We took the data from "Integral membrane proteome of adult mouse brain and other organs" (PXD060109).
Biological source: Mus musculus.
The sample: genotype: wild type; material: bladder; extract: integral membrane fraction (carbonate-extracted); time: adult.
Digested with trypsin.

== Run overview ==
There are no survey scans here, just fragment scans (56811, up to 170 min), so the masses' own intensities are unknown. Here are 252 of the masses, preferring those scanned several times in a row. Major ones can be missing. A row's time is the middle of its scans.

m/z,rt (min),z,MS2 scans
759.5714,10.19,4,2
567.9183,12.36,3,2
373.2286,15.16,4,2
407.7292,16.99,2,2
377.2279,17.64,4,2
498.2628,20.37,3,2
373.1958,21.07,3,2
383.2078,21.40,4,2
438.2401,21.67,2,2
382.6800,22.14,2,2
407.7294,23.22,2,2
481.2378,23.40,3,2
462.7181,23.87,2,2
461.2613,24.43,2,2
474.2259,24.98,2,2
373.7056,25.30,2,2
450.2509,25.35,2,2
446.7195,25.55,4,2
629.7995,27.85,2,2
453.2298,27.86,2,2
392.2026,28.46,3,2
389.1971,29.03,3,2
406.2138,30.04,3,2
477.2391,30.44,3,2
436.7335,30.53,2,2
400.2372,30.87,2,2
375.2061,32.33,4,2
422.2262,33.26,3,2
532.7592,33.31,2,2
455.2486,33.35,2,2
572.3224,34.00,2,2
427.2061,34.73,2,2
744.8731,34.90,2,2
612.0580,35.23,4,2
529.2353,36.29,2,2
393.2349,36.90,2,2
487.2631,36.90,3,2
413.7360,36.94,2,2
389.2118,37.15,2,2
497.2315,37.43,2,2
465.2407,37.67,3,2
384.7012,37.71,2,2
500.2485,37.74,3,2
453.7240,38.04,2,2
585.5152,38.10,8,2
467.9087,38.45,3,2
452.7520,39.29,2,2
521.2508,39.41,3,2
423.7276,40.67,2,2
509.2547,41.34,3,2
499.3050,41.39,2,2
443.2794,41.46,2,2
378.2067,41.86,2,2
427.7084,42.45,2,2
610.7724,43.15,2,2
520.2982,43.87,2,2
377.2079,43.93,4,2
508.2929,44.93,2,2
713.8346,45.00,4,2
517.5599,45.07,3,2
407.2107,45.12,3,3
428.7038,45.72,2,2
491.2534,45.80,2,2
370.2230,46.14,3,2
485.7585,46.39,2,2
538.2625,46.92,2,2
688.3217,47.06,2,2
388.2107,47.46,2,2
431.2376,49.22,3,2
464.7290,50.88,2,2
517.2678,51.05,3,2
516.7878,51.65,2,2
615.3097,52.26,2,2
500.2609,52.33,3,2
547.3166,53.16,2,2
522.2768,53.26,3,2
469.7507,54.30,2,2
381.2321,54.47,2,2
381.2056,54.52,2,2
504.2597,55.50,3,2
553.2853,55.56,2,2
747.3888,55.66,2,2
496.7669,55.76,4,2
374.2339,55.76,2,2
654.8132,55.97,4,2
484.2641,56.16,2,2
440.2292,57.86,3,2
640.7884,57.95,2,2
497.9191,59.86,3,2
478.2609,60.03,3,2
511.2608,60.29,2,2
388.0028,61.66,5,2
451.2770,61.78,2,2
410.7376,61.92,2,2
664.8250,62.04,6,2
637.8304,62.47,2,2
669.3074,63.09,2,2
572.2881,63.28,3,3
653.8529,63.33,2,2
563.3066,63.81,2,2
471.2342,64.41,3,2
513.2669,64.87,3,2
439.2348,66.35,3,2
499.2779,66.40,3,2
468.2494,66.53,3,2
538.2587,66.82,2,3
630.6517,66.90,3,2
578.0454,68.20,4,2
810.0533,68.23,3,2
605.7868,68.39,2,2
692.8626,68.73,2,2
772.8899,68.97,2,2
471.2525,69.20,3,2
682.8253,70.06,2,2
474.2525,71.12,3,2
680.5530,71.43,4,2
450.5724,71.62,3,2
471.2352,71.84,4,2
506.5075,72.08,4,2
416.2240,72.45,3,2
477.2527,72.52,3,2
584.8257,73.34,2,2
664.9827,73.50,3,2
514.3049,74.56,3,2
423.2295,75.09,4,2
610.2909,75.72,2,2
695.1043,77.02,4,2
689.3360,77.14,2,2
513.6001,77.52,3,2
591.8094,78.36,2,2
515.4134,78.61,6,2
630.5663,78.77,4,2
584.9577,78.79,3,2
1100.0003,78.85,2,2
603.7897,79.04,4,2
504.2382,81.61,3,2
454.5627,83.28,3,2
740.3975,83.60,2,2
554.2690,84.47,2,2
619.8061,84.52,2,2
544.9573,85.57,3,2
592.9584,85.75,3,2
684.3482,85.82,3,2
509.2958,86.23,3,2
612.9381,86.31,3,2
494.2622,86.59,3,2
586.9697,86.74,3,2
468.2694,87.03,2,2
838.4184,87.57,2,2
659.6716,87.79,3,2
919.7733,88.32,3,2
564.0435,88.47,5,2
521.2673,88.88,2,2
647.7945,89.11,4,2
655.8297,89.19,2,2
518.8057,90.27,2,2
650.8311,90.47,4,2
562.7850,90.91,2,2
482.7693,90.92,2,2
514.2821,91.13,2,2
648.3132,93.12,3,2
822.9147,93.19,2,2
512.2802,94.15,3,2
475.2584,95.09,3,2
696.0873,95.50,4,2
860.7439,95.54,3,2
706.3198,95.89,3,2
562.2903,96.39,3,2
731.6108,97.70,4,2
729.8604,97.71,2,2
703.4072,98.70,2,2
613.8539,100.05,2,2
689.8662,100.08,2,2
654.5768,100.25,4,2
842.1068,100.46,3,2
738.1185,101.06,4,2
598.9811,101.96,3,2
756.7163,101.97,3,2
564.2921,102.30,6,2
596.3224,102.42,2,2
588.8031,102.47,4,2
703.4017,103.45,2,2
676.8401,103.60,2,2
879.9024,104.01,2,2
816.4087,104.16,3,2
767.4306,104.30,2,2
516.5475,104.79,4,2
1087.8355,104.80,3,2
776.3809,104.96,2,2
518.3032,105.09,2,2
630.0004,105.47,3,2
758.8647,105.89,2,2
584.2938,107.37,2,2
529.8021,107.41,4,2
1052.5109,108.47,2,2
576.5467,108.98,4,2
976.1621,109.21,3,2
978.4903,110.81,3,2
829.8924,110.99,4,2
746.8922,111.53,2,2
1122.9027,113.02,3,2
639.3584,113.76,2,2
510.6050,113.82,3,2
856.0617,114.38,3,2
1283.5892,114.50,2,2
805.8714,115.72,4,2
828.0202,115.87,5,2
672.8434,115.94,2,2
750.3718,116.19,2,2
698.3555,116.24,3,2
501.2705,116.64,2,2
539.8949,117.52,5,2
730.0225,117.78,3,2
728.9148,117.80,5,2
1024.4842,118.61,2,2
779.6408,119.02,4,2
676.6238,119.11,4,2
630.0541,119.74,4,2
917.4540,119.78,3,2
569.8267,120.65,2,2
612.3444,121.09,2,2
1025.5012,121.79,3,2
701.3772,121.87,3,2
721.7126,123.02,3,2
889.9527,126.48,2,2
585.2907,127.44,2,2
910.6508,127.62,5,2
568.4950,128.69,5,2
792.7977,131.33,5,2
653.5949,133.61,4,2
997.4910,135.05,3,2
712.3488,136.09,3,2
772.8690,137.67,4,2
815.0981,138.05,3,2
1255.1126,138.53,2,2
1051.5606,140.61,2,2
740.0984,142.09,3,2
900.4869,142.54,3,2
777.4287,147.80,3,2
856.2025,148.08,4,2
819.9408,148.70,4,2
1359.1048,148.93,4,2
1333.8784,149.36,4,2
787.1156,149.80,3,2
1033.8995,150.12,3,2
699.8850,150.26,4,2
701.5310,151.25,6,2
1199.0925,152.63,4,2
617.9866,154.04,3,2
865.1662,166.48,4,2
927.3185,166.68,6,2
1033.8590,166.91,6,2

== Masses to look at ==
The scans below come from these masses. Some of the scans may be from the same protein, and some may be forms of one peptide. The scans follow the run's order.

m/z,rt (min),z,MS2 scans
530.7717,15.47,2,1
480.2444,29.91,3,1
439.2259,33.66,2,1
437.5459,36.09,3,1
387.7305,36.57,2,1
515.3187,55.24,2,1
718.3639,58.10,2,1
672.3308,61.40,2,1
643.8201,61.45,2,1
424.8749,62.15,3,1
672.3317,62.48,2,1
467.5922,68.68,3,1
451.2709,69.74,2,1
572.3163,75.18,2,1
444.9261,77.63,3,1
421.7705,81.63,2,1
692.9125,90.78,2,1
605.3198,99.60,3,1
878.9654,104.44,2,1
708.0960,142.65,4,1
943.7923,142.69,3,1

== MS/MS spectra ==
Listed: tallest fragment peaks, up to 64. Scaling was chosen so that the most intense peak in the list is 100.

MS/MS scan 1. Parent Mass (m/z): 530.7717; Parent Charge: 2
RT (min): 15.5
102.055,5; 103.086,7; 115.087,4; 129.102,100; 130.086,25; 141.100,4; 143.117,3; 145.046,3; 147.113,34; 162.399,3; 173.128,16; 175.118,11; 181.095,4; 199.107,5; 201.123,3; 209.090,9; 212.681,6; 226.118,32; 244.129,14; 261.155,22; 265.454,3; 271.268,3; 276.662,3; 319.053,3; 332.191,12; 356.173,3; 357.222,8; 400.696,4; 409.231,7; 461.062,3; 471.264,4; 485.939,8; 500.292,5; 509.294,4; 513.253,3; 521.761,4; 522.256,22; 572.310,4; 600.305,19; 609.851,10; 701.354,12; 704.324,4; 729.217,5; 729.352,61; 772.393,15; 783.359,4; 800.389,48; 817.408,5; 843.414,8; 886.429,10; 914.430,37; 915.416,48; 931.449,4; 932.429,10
Call: SLRNEEANK, firm, 99%
Protein: Aldehyde dehydrogenase, dimeric NADP-preferring (Aldh3a1, P47739)
Peak identities:
129.102 → y1-18
729.352 → b6
800.389 → b7
914.430 → b8
147.113 → y1
130.086 → y1-17
522.256 → prec-17(2+)
261.155 → y2
600.305 → b5
173.128 → a2
772.393 → a7
244.129 → y2-17
332.191 → y3
701.354 → a6
886.429 → a8
357.222 → b3
102.055 → immonium E
471.264 → b4
572.310 → a5
400.696 → b7(2+)
783.359 → b7-17
704.324 → y6
521.761 → prec-18(2+)
201.123 → b2
356.173 → b6-18(2+)

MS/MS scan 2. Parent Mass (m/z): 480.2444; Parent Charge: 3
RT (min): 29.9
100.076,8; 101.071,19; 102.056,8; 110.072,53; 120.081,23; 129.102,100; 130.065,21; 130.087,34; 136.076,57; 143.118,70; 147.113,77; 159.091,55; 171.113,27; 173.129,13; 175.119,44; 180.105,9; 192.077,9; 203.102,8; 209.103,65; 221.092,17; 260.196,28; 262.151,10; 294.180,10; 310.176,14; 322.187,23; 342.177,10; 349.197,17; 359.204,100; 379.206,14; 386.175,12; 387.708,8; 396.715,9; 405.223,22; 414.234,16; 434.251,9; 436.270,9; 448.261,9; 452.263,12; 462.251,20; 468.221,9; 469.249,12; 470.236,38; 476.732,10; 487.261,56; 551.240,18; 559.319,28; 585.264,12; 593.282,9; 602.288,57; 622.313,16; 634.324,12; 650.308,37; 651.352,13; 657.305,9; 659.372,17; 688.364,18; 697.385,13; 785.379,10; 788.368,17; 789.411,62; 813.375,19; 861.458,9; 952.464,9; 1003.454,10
Call: KVAHGGTWDQPSR, firm, 99%
Protein: Aldehyde dehydrogenase, dimeric NADP-preferring (Aldh3a1, P47739)
Peak identities:
359.204 → y3
602.288 → y5
487.261 → y4
159.091 → immonium W
110.072 → immonium H
175.119 → y1
470.236 → y4-17
101.071 → immonium Q
788.368 → y6
651.352 → b7
634.324 → b7-17
585.264 → y5-17
386.175 → y6-17(2+)
469.249 → y4-18
1003.454 → y9
262.151 → y2
476.732 → b9(2+)
342.177 → y3-17
180.105 → y3(2+)
436.270 → b4
952.464 → b9
468.221 → b9-17(2+)

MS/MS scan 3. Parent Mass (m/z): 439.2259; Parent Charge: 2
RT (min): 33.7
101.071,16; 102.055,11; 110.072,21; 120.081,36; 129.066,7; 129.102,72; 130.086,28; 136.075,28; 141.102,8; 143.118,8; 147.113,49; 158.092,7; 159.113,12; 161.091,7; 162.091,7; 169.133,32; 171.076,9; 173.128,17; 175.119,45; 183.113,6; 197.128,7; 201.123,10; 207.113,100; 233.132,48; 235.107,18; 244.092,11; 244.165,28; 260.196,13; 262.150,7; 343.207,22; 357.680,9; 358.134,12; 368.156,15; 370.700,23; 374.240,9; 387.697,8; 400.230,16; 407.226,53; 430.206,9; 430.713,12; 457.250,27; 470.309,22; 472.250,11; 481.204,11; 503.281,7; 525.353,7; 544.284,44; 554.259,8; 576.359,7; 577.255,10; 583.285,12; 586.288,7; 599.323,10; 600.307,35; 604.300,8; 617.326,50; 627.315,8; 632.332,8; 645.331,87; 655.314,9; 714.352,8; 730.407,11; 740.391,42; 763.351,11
Call: M[+15.9949]INENLK, firm, 99%
Protein: Aldehyde dehydrogenase, dimeric NADP-preferring (Aldh3a1, P47739)
Peak identities:
129.102 → y1-18
407.226 → prec-64(2+)
617.326 → y5
147.113 → y1
233.132 → a2
130.086 → y1-17
260.196 → y2
430.713 → prec-17(2+)
358.134 → int. NEN
730.407 → y6
102.055 → immonium E
374.240 → y3
554.259 → b5-64
503.281 → y4
197.128 → b2-64
Another precursor seems to contribute: SFTSGPGAR/2 at m/z 440.22, with y1 175.119, b2 235.107, y4 400.230, y5 457.250, y6 544.284, y7 645.331

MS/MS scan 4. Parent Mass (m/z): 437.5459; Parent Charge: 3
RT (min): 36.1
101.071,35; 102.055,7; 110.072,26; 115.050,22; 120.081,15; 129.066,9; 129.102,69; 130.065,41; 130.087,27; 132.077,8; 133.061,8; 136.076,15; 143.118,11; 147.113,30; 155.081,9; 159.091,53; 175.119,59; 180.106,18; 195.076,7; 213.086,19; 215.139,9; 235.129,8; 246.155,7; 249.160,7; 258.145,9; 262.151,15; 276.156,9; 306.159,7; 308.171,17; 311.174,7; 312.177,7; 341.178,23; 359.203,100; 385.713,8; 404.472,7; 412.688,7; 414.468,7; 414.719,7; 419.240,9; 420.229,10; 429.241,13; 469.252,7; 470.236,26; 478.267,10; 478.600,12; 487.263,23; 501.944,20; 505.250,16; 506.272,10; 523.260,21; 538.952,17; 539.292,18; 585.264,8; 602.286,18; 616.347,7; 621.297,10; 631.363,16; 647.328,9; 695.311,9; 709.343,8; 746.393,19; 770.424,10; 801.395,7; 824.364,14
Compared with scan 2, the neutral mass is about 128.10 Da lighter. Recurring here: scan 2's y1, y2, y3, y3(2+), y4 and y5. Moved by the same mass, divided by the ion's charge: scan 2's b4 to 308.171 (b3 here), b7 to 523.260 (b6 here), b9 to 824.364 (b8 here), b9(2+) to 412.688 (b8(2+) here).
Call: VAHGGTWDQPSR, firm, 99%
Protein: Aldehyde dehydrogenase, dimeric NADP-preferring (Aldh3a1, P47739)
Peak identities:
359.203 → y3
175.119 → y1
159.091 → immonium W
101.071 → immonium Q
110.072 → immonium H
470.236 → y4-17
487.263 → y4
115.050 → int. GG
523.260 → b6
602.286 → y5
180.106 → y3(2+)
308.171 → b3
505.250 → b6-18
262.151 → y2
824.364 → b8
143.118 → a2
709.343 → b7
585.264 → y5-17
235.129 → y4-18(2+)
412.688 → b8(2+)
469.252 → y4-18

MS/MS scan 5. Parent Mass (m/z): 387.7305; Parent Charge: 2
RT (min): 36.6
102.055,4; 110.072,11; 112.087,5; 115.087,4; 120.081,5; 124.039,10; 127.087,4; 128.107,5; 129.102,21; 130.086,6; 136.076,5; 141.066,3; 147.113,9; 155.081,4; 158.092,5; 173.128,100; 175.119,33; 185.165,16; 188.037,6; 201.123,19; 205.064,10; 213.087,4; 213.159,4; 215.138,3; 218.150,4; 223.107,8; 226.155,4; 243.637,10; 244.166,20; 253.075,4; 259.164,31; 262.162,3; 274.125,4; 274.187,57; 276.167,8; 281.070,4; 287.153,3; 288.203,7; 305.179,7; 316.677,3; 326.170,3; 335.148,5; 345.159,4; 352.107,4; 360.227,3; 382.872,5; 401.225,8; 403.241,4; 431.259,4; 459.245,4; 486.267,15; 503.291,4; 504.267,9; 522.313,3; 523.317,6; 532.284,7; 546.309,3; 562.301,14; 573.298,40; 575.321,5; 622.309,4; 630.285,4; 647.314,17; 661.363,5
Call: IVMAAAAK, firm, 99%
Protein: Aldehyde dehydrogenase, dimeric NADP-preferring (Aldh3a1, P47739) (or a close relative)
Peak identities:
129.102 → y1-18
201.123 → y2-17
185.165 → a2
486.267 → b5
562.301 → y6
147.113 → y1
130.086 → y1-17
661.363 → y7
213.159 → b2
431.259 → y5
218.150 → y2
360.227 → y4

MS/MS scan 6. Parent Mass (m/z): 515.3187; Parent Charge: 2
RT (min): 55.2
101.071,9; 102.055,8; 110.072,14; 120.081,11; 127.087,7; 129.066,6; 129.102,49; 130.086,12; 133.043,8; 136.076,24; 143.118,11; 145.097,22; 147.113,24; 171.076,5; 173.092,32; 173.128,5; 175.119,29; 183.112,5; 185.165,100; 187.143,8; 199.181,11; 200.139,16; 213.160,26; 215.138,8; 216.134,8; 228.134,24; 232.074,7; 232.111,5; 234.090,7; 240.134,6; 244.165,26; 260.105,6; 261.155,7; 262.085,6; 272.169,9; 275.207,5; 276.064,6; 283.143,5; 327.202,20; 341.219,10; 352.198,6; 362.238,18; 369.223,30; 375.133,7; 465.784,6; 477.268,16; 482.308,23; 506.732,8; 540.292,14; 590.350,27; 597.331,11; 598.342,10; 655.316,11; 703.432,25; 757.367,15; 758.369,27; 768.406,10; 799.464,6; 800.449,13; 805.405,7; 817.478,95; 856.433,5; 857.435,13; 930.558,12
Call: VINLIDSKK, firm, 99%
Protein: Aldehyde dehydrogenase, dimeric NADP-preferring (Aldh3a1, P47739)
Peak identities:
185.165 → a2
817.478 → y7
129.102 → y1-18
590.350 → y5
213.160 → b2
703.432 → y6
147.113 → y1
327.202 → b3
362.238 → y3
477.268 → y4
800.449 → y7-17
130.086 → y1-17
930.558 → y8
341.219 → int. INL
465.784 → y8(2+)
799.464 → y7-18
275.207 → y2
Another precursor seems to contribute: TAVC[+57.0215]DIPPR/2 at m/z 514.76, with b2 173.092, y1 175.119, y2 272.169, y3 369.223, y4 482.308, y5 597.331, y6 757.367, y7 856.433

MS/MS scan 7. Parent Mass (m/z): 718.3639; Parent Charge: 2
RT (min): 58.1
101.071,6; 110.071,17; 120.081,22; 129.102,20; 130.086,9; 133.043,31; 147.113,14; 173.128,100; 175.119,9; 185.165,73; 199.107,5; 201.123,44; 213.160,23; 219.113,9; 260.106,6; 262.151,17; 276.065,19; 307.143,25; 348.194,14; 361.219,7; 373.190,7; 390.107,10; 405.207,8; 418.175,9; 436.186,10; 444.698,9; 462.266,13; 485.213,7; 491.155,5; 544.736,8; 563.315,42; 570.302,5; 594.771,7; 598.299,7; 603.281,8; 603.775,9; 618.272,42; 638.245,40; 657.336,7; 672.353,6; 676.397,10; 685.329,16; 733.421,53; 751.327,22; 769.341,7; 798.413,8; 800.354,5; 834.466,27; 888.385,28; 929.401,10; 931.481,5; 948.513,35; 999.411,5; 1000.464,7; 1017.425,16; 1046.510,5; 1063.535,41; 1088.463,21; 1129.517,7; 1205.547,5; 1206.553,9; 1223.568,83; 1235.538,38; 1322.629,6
Call: IVC[+57.0215]DNTGITTVSR, firm, 99%
Protein: Eosinophil peroxidase (Epx, P49290)
Peak identities:
173.128 → int. TV-28
1223.568 → y11
185.165 → a2
733.421 → y7
201.123 → int. TV
563.315 → y5
1063.535 → y10
948.513 → y9
133.043 → immonium C(cam)
834.466 → y8
213.160 → b2
276.065 → int. C[+57.0215]D
262.151 → y2
462.266 → y4
390.107 → int. C[+57.0215]DN
676.397 → y6
603.775 → y11-17(2+)
175.119 → y1
603.281 → y11-18(2+)
373.190 → b3
361.219 → y3
1322.629 → y12
260.106 → int. VC[+57.0215]
1046.510 → y10-17
491.155 → int. C[+57.0215]DNT
1205.547 → y11-18
931.481 → y9-17

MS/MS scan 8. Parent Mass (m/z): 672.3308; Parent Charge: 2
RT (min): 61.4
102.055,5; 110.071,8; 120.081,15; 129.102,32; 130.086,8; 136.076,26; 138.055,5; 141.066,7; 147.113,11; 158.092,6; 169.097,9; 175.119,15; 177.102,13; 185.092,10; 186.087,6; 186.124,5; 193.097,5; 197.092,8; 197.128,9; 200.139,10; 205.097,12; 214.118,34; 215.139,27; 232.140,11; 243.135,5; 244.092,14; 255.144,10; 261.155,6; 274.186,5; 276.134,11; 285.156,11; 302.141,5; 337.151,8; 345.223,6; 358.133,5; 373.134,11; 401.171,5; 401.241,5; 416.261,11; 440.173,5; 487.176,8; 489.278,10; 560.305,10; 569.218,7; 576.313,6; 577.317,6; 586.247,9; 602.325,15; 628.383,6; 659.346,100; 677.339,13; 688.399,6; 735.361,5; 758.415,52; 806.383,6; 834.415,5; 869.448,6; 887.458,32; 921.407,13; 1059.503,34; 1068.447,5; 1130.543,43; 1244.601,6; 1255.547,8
Call: VNAD[+57.0215]EVGGEALGR, good, 90%
Protein: a variant or close relative of Hemoglobin subunit beta-1 (Hbb-b1, P02088)
Peak identities:
659.346 → y7
758.415 → y8
1130.543 → y11
214.118 → b2
1059.503 → y10
887.458 → y9
602.325 → y6
175.119 → y1
244.092 → int. AD[+57.0215]
373.134 → int. AD[+57.0215]E
232.140 → y2
285.156 → b3
416.261 → y4
586.247 → b5
197.092 → b2-17
487.176 → int. NAD[+57.0215]E
569.218 → b5-17
158.092 → y1-17
186.087 → int. NA
345.223 → y3
869.448 → y9-18
186.124 → a2
440.173 → b4-17
358.133 → int. NAD[+57.0215]
102.055 → immonium E

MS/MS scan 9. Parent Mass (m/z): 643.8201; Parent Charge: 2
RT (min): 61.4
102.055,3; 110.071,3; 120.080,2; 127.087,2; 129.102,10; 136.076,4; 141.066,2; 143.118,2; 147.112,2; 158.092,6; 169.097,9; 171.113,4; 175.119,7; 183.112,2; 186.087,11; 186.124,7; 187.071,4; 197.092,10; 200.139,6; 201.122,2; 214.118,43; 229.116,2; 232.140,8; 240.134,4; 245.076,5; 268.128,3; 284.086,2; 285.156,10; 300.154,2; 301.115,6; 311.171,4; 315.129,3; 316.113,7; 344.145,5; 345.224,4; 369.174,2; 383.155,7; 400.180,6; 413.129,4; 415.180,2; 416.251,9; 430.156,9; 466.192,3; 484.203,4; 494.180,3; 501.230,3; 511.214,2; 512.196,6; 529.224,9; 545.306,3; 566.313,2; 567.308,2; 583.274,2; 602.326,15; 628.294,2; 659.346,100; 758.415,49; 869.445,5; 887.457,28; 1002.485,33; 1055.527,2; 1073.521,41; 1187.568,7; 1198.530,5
Compared with scan 8, the neutral mass is about 57.02 Da lighter. Recurring here: that scan's b3, y1, y2, y3, y6, y7, y8 and y9. Moved by the same mass: that scan's b5 to 529.224, y10 to 1002.485, y11 to 1073.521.
Call: VNADEVGGEALGR, firm, 99%
Protein: a variant or close relative of Hemoglobin subunit beta-1 (Hbb-b1, P02088)
Peak identities:
659.346 → y7
758.415 → y8
214.118 → b2
1073.521 → y11
1002.485 → y10
887.457 → y9
602.326 → y6
186.087 → int. NA
197.092 → b2-17
285.156 → b3
430.156 → int. NADE
529.224 → b5
232.140 → y2
175.119 → y1
1187.568 → y12
186.124 → a2
383.155 → b4-17
316.113 → int. ADE
158.092 → y1-17
301.115 → int. NAD
400.180 → b4
512.196 → b5-17
869.445 → y9-18
245.076 → int. DE
344.145 → int. DEV
345.224 → y3
187.071 → int. AD
171.113 → int. LG
501.230 → a5
102.055 → immonium E
268.128 → b3-17
545.306 → y5
315.129 → int. GGEA
511.214 → b5-18
143.118 → int. LG-28
415.180 → int. ADEV
628.294 → b6

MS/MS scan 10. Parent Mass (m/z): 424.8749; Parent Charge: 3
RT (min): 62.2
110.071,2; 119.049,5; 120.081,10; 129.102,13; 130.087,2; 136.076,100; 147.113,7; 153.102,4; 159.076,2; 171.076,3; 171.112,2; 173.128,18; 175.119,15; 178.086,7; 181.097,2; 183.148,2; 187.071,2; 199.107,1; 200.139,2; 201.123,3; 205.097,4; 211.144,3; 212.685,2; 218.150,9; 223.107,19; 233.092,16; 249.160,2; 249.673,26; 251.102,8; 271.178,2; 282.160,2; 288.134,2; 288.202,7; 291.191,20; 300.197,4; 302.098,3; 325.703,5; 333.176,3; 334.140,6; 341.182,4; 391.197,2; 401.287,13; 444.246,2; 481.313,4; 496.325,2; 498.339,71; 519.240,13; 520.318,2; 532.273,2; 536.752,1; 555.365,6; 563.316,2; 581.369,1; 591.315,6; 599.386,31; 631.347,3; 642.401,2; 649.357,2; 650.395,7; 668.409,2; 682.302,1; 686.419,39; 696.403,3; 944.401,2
Call: SLKDFYGEDAK, firm, 99%
Protein: Aldehyde dehydrogenase, dimeric NADP-preferring (Aldh3a1, P47739)
Peak identities:
136.076 → immonium Y
173.128 → a2
129.102 → y1-18
519.240 → y5
120.081 → immonium F
218.150 → y2
147.113 → y1
591.315 → b5
201.123 → b2
333.176 → y3
302.098 → int. GED
391.197 → int. KDF
444.246 → b4
130.087 → y1-17
944.401 → y8
563.316 → a5
200.139 → y2-18
682.302 → y6
536.752 → y9(2+)
Another precursor seems to contribute: YSTPLIR/2 at m/z 425.24, with y1 175.119, b2 251.102, y2 288.202, y3 401.287, y4 498.339, y5 599.386, y6 686.419

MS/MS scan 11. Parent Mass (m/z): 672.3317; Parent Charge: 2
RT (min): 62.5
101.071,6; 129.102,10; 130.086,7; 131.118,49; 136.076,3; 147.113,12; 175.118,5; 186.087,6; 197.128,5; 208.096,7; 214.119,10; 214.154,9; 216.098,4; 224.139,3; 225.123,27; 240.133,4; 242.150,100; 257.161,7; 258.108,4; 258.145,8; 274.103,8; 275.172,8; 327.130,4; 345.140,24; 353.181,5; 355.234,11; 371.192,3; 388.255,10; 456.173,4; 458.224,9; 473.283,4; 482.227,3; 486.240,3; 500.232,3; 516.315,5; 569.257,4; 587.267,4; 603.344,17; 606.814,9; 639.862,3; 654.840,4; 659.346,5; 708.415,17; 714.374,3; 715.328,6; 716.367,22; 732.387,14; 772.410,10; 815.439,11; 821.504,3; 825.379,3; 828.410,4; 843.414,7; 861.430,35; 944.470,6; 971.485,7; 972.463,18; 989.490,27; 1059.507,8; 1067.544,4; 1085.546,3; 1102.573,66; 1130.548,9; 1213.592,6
Call: unknown

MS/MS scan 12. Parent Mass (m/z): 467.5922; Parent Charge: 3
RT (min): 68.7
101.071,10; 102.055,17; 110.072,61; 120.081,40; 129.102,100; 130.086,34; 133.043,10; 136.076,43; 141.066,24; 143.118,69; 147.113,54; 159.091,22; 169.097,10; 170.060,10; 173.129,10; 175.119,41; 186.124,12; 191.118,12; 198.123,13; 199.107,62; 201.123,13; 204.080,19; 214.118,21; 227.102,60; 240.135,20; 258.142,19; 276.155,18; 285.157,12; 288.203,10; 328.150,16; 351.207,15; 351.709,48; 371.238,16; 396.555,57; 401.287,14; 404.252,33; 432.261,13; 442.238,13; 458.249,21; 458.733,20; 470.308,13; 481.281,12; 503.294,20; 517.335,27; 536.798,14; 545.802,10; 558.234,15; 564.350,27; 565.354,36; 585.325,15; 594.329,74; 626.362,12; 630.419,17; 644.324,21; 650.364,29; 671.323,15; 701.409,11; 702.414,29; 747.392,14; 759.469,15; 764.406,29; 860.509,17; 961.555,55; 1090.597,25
Call: GGVPETTELLKEK, firm, 99%
Protein: Aldehyde dehydrogenase, dimeric NADP-preferring (Aldh3a1, P47739)
Peak identities:
129.102 → y1-18
594.329 → y10(2+)
396.555 → y10(3+)
961.555 → y8
147.113 → y1
130.086 → y1-17
404.252 → y3
517.335 → y4
1090.597 → y9
214.118 → b3
258.142 → y2-18
276.155 → y2
860.509 → y7
102.055 → immonium E
630.419 → y5
328.150 → int. PET
585.325 → y10-18(2+)
671.323 → int. PETTEL
536.798 → y9-18(2+)
186.124 → a3
481.281 → y8(2+)
545.802 → y9(2+)

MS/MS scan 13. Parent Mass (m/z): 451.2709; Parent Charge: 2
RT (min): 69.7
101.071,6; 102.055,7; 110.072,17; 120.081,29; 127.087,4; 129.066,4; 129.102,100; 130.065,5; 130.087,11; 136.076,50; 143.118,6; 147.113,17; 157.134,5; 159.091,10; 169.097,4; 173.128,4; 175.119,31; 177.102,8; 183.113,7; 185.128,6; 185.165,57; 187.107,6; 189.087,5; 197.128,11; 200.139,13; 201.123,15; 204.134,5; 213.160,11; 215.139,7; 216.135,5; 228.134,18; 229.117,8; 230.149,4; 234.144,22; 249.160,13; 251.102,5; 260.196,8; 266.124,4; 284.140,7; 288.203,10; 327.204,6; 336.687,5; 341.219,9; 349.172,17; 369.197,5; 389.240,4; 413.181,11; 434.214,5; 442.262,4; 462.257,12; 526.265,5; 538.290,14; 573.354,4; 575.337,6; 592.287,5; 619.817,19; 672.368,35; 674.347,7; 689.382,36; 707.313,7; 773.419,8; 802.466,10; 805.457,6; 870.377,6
Against scan 6, this peptide measures about 128.10 Da lighter. The peaks in common include scan 6's b2, b3 and y1. Moved by the same mass: that scan's y3 to 234.144 (y2 here), y4 to 349.172 (y3 here), y5 to 462.257 (y4 here), y6 to 575.337 (y5 here), y7 to 689.382 (y6 here).
Call: VINLIDSK, firm, 99%
Protein: Aldehyde dehydrogenase, dimeric NADP-preferring (Aldh3a1, P47739)
Peak identities:
129.102 → y1-18
185.165 → a2
689.382 → y6
234.144 → y2
147.113 → y1
349.172 → y3
462.257 → y4
213.160 → b2
130.087 → y1-17
802.466 → y7
341.219 → int. INL
327.204 → b3
575.337 → y5
216.135 → y2-18
442.262 → prec-18(2+)

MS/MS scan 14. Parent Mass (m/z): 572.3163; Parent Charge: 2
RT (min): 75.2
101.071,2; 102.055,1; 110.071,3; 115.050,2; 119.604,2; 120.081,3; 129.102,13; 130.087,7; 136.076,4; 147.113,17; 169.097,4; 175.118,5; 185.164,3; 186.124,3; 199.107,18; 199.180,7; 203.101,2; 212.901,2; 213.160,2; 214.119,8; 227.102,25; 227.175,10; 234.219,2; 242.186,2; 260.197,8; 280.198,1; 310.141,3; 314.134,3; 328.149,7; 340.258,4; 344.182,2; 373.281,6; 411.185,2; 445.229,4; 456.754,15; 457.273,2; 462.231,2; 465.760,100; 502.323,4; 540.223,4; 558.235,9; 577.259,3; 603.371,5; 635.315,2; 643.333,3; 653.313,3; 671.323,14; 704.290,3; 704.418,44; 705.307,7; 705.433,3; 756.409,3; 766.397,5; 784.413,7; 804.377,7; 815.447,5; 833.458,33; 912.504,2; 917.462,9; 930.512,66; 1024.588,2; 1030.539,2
Relative to scan 12, this peptide measures about 257.14 Da lighter. Recurring here: scan 12's b3 and y1. Shifted by that mass: scan 12's y4 to 260.197 (y2 here), y5 to 373.281 (y3 here), y7 to 603.371 (y5 here), y8 to 704.418 (y6 here), y9 to 833.458 (y7 here).
Call: GGVPETTELLK, firm, 99%
Protein: Aldehyde dehydrogenase, dimeric NADP-preferring (Aldh3a1, P47739)
Peak identities:
465.760 → y8(2+)
930.512 → y8
704.418 → y6
833.458 → y7
227.102 → int. PE
199.107 → int. PE-28
147.113 → y1
456.754 → y8-18(2+)
671.323 → int. PETTEL
129.102 → y1-18
227.175 → int. LL
214.119 → b3
260.197 → y2
130.087 → y1-17
199.180 → int. LL-28
328.149 → int. PET
373.281 → y3
603.371 → y5
815.447 → y7-18
502.323 → y4
445.229 → int. TTEL
310.141 → int. PET-18
186.124 → a3
115.050 → b2
203.101 → int. TT
912.504 → y8-18
344.182 → int. TEL
242.186 → y2-18
102.055 → immonium E

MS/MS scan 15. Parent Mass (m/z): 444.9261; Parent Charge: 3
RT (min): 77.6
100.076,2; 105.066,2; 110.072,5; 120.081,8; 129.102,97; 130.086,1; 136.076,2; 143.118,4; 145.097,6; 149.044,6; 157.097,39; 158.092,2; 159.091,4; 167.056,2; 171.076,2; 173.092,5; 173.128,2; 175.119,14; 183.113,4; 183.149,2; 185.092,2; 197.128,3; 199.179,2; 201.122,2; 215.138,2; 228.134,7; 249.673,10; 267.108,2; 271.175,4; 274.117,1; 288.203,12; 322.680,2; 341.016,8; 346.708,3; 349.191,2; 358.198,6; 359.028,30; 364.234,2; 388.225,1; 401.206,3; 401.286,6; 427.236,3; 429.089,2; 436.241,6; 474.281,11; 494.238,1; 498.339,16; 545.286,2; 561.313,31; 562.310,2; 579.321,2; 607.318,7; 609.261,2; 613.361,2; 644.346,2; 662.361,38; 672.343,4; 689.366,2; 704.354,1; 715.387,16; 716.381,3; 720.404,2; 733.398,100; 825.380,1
Call: IIHEGGIDPILR, good, 90%
Protein: Eosinophil peroxidase (Epx, P49290)
Peak identities:
498.339 → y4
175.119 → y1
288.203 → y2
249.673 → y4(2+)
607.318 → b6
401.286 → y3
110.072 → immonium H
271.175 → y2-17
613.361 → y5
579.321 → a6
545.286 → y10-17(2+)
720.404 → b7
364.234 → b3
199.179 → a2
158.092 → y1-17
Another precursor seems to contribute: GVATSWLR/2 at m/z 445.25, with b2 157.097, b3 228.134, y3 474.281, y4 561.313, y5 662.361, y6 733.398

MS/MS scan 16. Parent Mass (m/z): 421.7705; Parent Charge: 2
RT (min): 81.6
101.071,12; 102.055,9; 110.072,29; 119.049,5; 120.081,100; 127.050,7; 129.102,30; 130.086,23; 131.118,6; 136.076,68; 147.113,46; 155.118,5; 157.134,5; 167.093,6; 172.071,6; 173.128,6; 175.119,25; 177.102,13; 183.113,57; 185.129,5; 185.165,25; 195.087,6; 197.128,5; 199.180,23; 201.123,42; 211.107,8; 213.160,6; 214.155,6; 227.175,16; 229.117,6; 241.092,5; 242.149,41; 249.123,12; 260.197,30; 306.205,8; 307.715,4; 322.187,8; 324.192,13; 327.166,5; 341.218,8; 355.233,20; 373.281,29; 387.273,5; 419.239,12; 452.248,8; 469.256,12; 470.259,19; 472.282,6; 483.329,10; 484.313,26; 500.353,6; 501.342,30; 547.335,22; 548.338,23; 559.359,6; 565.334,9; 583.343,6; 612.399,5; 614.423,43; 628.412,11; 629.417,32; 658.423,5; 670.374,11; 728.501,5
Call: unassigned

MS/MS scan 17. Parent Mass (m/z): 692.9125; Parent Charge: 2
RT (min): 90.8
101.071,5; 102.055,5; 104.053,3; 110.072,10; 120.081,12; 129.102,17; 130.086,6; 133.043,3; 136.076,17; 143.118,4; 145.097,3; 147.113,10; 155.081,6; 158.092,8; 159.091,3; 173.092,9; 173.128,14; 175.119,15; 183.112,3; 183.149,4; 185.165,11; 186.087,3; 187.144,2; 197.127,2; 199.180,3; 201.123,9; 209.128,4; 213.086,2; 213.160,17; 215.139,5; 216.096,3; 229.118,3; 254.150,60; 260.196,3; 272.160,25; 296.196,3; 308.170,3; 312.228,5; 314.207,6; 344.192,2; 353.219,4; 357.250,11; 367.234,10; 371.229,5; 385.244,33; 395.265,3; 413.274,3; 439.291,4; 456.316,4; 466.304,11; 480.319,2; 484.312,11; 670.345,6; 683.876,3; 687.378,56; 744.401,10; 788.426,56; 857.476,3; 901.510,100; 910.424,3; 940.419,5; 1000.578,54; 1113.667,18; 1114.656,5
Call: ATVLVITPSNTLR, firm, 99%
Protein: Sialoadhesin (Siglec1, Q62230)
Peak identities:
901.510 → y8
254.150 → b3-18
788.426 → y7
687.378 → y6
1000.578 → y9
385.244 → b4
272.160 → b3
1113.667 → y10
213.160 → int. VL
175.119 → y1
173.128 → int. TV-28
185.165 → int. VL-28
484.312 → b5
466.304 → b5-18
357.250 → a4
367.234 → b4-18
201.123 → int. TV
173.092 → b2
158.092 → y1-17
314.207 → int. TVL
155.081 → b2-18
670.345 → y6-17
215.139 → int. IT
312.228 → int. VLV
456.316 → a5
183.112 → int. TV-18
145.097 → a2
413.274 → int. TVLV
216.096 → int. NT
296.196 → int. TVL-18
197.127 → int. IT-18
344.192 → y6(2+)
187.144 → int. IT-28

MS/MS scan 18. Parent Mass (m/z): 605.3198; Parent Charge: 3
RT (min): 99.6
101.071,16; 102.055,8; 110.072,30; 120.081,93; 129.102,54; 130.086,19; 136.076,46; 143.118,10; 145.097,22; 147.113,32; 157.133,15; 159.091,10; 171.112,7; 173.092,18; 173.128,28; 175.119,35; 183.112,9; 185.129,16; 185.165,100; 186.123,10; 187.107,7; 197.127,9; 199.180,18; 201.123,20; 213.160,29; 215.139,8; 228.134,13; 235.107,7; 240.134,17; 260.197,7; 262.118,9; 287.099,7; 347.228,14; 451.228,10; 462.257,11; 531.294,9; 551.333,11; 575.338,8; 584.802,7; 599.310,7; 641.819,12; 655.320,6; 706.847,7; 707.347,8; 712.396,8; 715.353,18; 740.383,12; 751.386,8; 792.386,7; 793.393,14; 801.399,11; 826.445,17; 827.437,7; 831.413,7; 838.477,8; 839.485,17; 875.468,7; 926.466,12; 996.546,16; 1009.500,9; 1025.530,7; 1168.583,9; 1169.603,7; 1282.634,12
Call: VITAFND[+57.0215]GLNHLDSLK, fair, 75%
Protein: Hemoglobin subunit beta-1 (Hbb-b1, P02088) (or a close relative), if the peptide is right
Peak identities:
185.165 → a2
120.081 → immonium F
129.102 → y1-18
147.113 → y1
110.072 → immonium H
213.160 → b2
173.128 → int. SL-28
145.097 → int. TA-28
201.123 → int. SL
130.086 → y1-17
173.092 → int. TA
715.353 → y12(2+)
826.445 → y7
996.546 → y9
347.228 → y3
228.134 → int. LN
1282.634 → y11
641.819 → y11(2+)
462.257 → y4
801.399 → y14(2+)
143.118 → int. GL-28
1168.583 → y10
197.127 → int. IT-18
183.112 → int. SL-18
262.118 → int. FN
707.347 → y12-17(2+) M+1
215.139 → int. IT
712.396 → y6
575.338 → y5
260.197 → y2
792.386 → y14-18(2+)
599.310 → prec-18(3+)
584.802 → y10(2+)
706.847 → y12-17(2+)
171.112 → int. GL
287.099 → int. ND[+57.0215]

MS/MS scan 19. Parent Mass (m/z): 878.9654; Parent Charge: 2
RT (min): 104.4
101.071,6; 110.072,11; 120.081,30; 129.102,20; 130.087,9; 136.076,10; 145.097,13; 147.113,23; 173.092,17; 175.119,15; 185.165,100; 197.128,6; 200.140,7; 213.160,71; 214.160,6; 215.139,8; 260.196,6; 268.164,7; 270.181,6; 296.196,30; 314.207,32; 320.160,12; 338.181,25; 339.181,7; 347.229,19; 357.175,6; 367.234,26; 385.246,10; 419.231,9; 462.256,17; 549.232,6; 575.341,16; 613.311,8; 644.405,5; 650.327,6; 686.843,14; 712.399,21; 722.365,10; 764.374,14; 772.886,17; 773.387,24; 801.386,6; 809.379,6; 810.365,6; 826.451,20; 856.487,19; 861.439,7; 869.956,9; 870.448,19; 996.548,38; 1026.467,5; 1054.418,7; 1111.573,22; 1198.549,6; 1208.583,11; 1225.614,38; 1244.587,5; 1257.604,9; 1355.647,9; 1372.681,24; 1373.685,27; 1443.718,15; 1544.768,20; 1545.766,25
Call: VITAFNDGLNHLDSLK, firm, 99%
Protein: Hemoglobin subunit beta-1 (Hbb-b1, P02088) (or a close relative)
Peak identities:
185.165 → a2
213.160 → b2
996.548 → y9
1225.614 → y11
314.207 → b3
120.081 → immonium F
296.196 → b3-18
1373.685 → y12 M+1
367.234 → b4-18
1545.766 → y14 M+1
1372.681 → y12
773.387 → y14(2+) M+1
147.113 → y1
1111.573 → y10
712.399 → y6
1544.768 → y14
129.102 → y1-18
347.229 → y3
870.448 → prec-17(2+)
462.256 → y4
173.092 → int. TA
772.886 → y14(2+)
575.341 → y5
1443.718 → y13
764.374 → y14-17(2+)
686.843 → y12(2+)
145.097 → int. TA-28
320.160 → int. TAF
110.072 → immonium H
1208.583 → y11-17
385.246 → b4
722.365 → y13(2+)
130.087 → y1-17
1355.647 → y12-17
869.956 → prec-18(2+)
215.139 → int. IT
613.311 → y11(2+)
214.160 → b2 M+1
260.196 → y2
197.128 → int. IT-18

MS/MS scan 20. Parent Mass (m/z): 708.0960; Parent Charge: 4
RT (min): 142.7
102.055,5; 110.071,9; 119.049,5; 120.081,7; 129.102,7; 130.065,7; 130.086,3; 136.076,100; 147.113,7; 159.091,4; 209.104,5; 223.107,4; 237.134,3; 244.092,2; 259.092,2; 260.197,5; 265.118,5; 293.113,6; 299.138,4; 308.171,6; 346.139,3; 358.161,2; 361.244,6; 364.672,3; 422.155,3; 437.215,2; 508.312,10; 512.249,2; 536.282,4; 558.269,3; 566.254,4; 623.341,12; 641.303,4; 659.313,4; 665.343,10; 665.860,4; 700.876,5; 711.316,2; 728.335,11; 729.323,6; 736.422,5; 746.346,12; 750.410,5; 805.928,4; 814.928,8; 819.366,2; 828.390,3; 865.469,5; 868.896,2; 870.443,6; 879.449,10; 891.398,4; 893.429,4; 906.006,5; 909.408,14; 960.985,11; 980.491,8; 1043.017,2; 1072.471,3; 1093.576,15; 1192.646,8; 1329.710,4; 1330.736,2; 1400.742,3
Call: KNEWTSYYEEVAHVLDEIDFTIK, firm, 99%
Protein: Aldehyde dehydrogenase, dimeric NADP-preferring (Aldh3a1, P47739)
Peak identities:
136.076 → immonium Y
1093.576 → y9
909.408 → b7
623.341 → y5
746.346 → b6
728.335 → b6-18
960.985 → y16(2+)
879.449 → y15(2+)
508.312 → y4
110.071 → immonium H
980.491 → y8
1192.646 → y10
814.928 → y14(2+)
129.102 → y1-18
120.081 → immonium F
147.113 → y1
729.323 → b6-17
870.443 → y15-18(2+)
308.171 → int. VAH
361.244 → y3
293.113 → int. YE
736.422 → y6
260.197 → y2
265.118 → int. YE-28
102.055 → immonium E
750.410 → y13(2+)
865.469 → y7
209.104 → int. AH
700.876 → y12(2+)
159.091 → immonium W
641.303 → b5-18
891.398 → b7-18
1329.710 → y11
805.928 → y14-18(2+)
659.313 → b5
130.086 → y1-17
422.155 → int. YEE
237.134 → int. HV
558.269 → b4
364.672 → b6-18(2+)
1072.471 → b8
1400.742 → y12
358.161 → int. EEV
437.215 → int. EVAH
259.092 → int. EE
819.366 → b13(2+)
868.896 → b14(2+)
244.092 → int. NE

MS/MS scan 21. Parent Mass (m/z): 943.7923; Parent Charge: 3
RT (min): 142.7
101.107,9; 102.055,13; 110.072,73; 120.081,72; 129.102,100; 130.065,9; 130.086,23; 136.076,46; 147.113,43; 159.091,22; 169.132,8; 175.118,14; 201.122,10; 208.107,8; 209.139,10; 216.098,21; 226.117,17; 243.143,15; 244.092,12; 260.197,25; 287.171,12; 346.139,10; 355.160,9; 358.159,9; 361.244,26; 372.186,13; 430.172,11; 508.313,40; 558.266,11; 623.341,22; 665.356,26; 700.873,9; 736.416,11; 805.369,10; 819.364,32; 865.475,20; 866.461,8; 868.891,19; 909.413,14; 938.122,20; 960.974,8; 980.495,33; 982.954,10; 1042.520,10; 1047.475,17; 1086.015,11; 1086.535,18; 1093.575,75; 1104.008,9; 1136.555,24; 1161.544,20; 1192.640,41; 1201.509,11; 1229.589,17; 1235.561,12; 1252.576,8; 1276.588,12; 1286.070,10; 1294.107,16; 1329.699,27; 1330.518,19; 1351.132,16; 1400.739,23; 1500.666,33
Same neutral mass as scan 20, in a different charge state and at about the same time. The peaks in common include that scan's y7, y8, y9, y10, y11, y12, y12(2+) and y16(2+).
Call: KNEWTSYYEEVAHVLDEIDFTIK, firm, 99%
Protein: Aldehyde dehydrogenase, dimeric NADP-preferring (Aldh3a1, P47739)
Peak identities:
129.102 → y1-18
1093.575 → y9
110.072 → immonium H
120.081 → immonium F
136.076 → immonium Y
147.113 → y1
1192.640 → y10
508.313 → y4
980.495 → y8
1500.666 → b12
819.364 → b13(2+)
1329.699 → y11
361.244 → y3
665.356 → y11(2+)
260.197 → y2
1136.555 → y19(2+)
130.086 → y1-17
1400.739 → y12
623.341 → y5
159.091 → immonium W
216.098 → int. NE-28
938.122 → prec-17(3+)
1161.544 → b19(2+)
865.475 → y7
868.891 → b14(2+)
1047.475 → b17(2+)
226.117 → b2-17
1229.589 → y20(2+)
1351.132 → y22(2+)
1294.107 → y21(2+)
243.143 → b2
909.413 → b7
372.186 → b3
102.055 → immonium E
244.092 → int. NE
1276.588 → b21-18(2+)
430.172 → int. NEW
558.266 → b4
1086.015 → y18(2+)
736.416 → y6
1201.509 → b9
1042.520 → y17(2+)
982.954 → b16(2+)
1104.008 → b18(2+)
358.159 → int. EEV
355.160 → b3-17
700.873 → y12(2+)
101.107 → a1
960.974 → y16(2+)

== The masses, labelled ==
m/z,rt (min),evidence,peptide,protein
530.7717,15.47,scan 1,SLRNEEANK,Aldh3a1
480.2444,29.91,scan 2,KVAHGGTWDQPSR,Aldh3a1
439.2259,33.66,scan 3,M[+15.9949]INENLK,Aldh3a1
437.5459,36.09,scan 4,VAHGGTWDQPSR,Aldh3a1
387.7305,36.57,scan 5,IVMAAAAK,Aldh3a1 (or a close relative)
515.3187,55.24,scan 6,VINLIDSKK,Aldh3a1
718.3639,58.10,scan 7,IVC[+57.0215]DNTGITTVSR,Epx
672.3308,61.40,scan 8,VNAD[+57.0215]EVGGEALGR,a variant or close relative of Hbb-b1
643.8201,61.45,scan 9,VNADEVGGEALGR,a variant or close relative of Hbb-b1
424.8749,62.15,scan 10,SLKDFYGEDAK,Aldh3a1
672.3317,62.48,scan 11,unlabelled,-
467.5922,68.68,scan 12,GGVPETTELLKEK,Aldh3a1
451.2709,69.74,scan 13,VINLIDSK,Aldh3a1
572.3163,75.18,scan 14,GGVPETTELLK,Aldh3a1
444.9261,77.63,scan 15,IIHEGGIDPILR,Epx
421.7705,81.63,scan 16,unlabelled,-
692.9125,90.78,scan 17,ATVLVITPSNTLR,Siglec1
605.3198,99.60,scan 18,VITAFND[+57.0215]GLNHLDSLK (uncertain),"Hbb-b1 (or a close relative), if the peptide is right"
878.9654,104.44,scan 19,VITAFNDGLNHLDSLK,Hbb-b1 (or a close relative)
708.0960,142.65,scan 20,KNEWTSYYEEVAHVLDEIDFTIK,Aldh3a1
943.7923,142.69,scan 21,KNEWTSYYEEVAHVLDEIDFTIK,Aldh3a1

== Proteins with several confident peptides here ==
- Scans 1, 2, 3, 4, 5, 6, 10, 12, 13, 14, 20 and 21: 11 peptides of Aldehyde dehydrogenase, dimeric NADP-preferring (Aldh3a1, P47739). These scans cover residues 36-42, 54-76, 168-180, 195-202, 267-277, 294-314 and 432-440 of its 453 residues. 1 of the peptides could also come from a close relative.
- Scans 7 and 15: 2 peptides of Eosinophil peroxidase (Epx, P49290). These scans cover residues 510-521 and 675-687 of its 716 residues.
- Scans 8, 9 and 19: 2 peptides of Hemoglobin subunit beta-1 (Hbb-b1, P02088) or of its close relatives. Scan 18 may belong here too.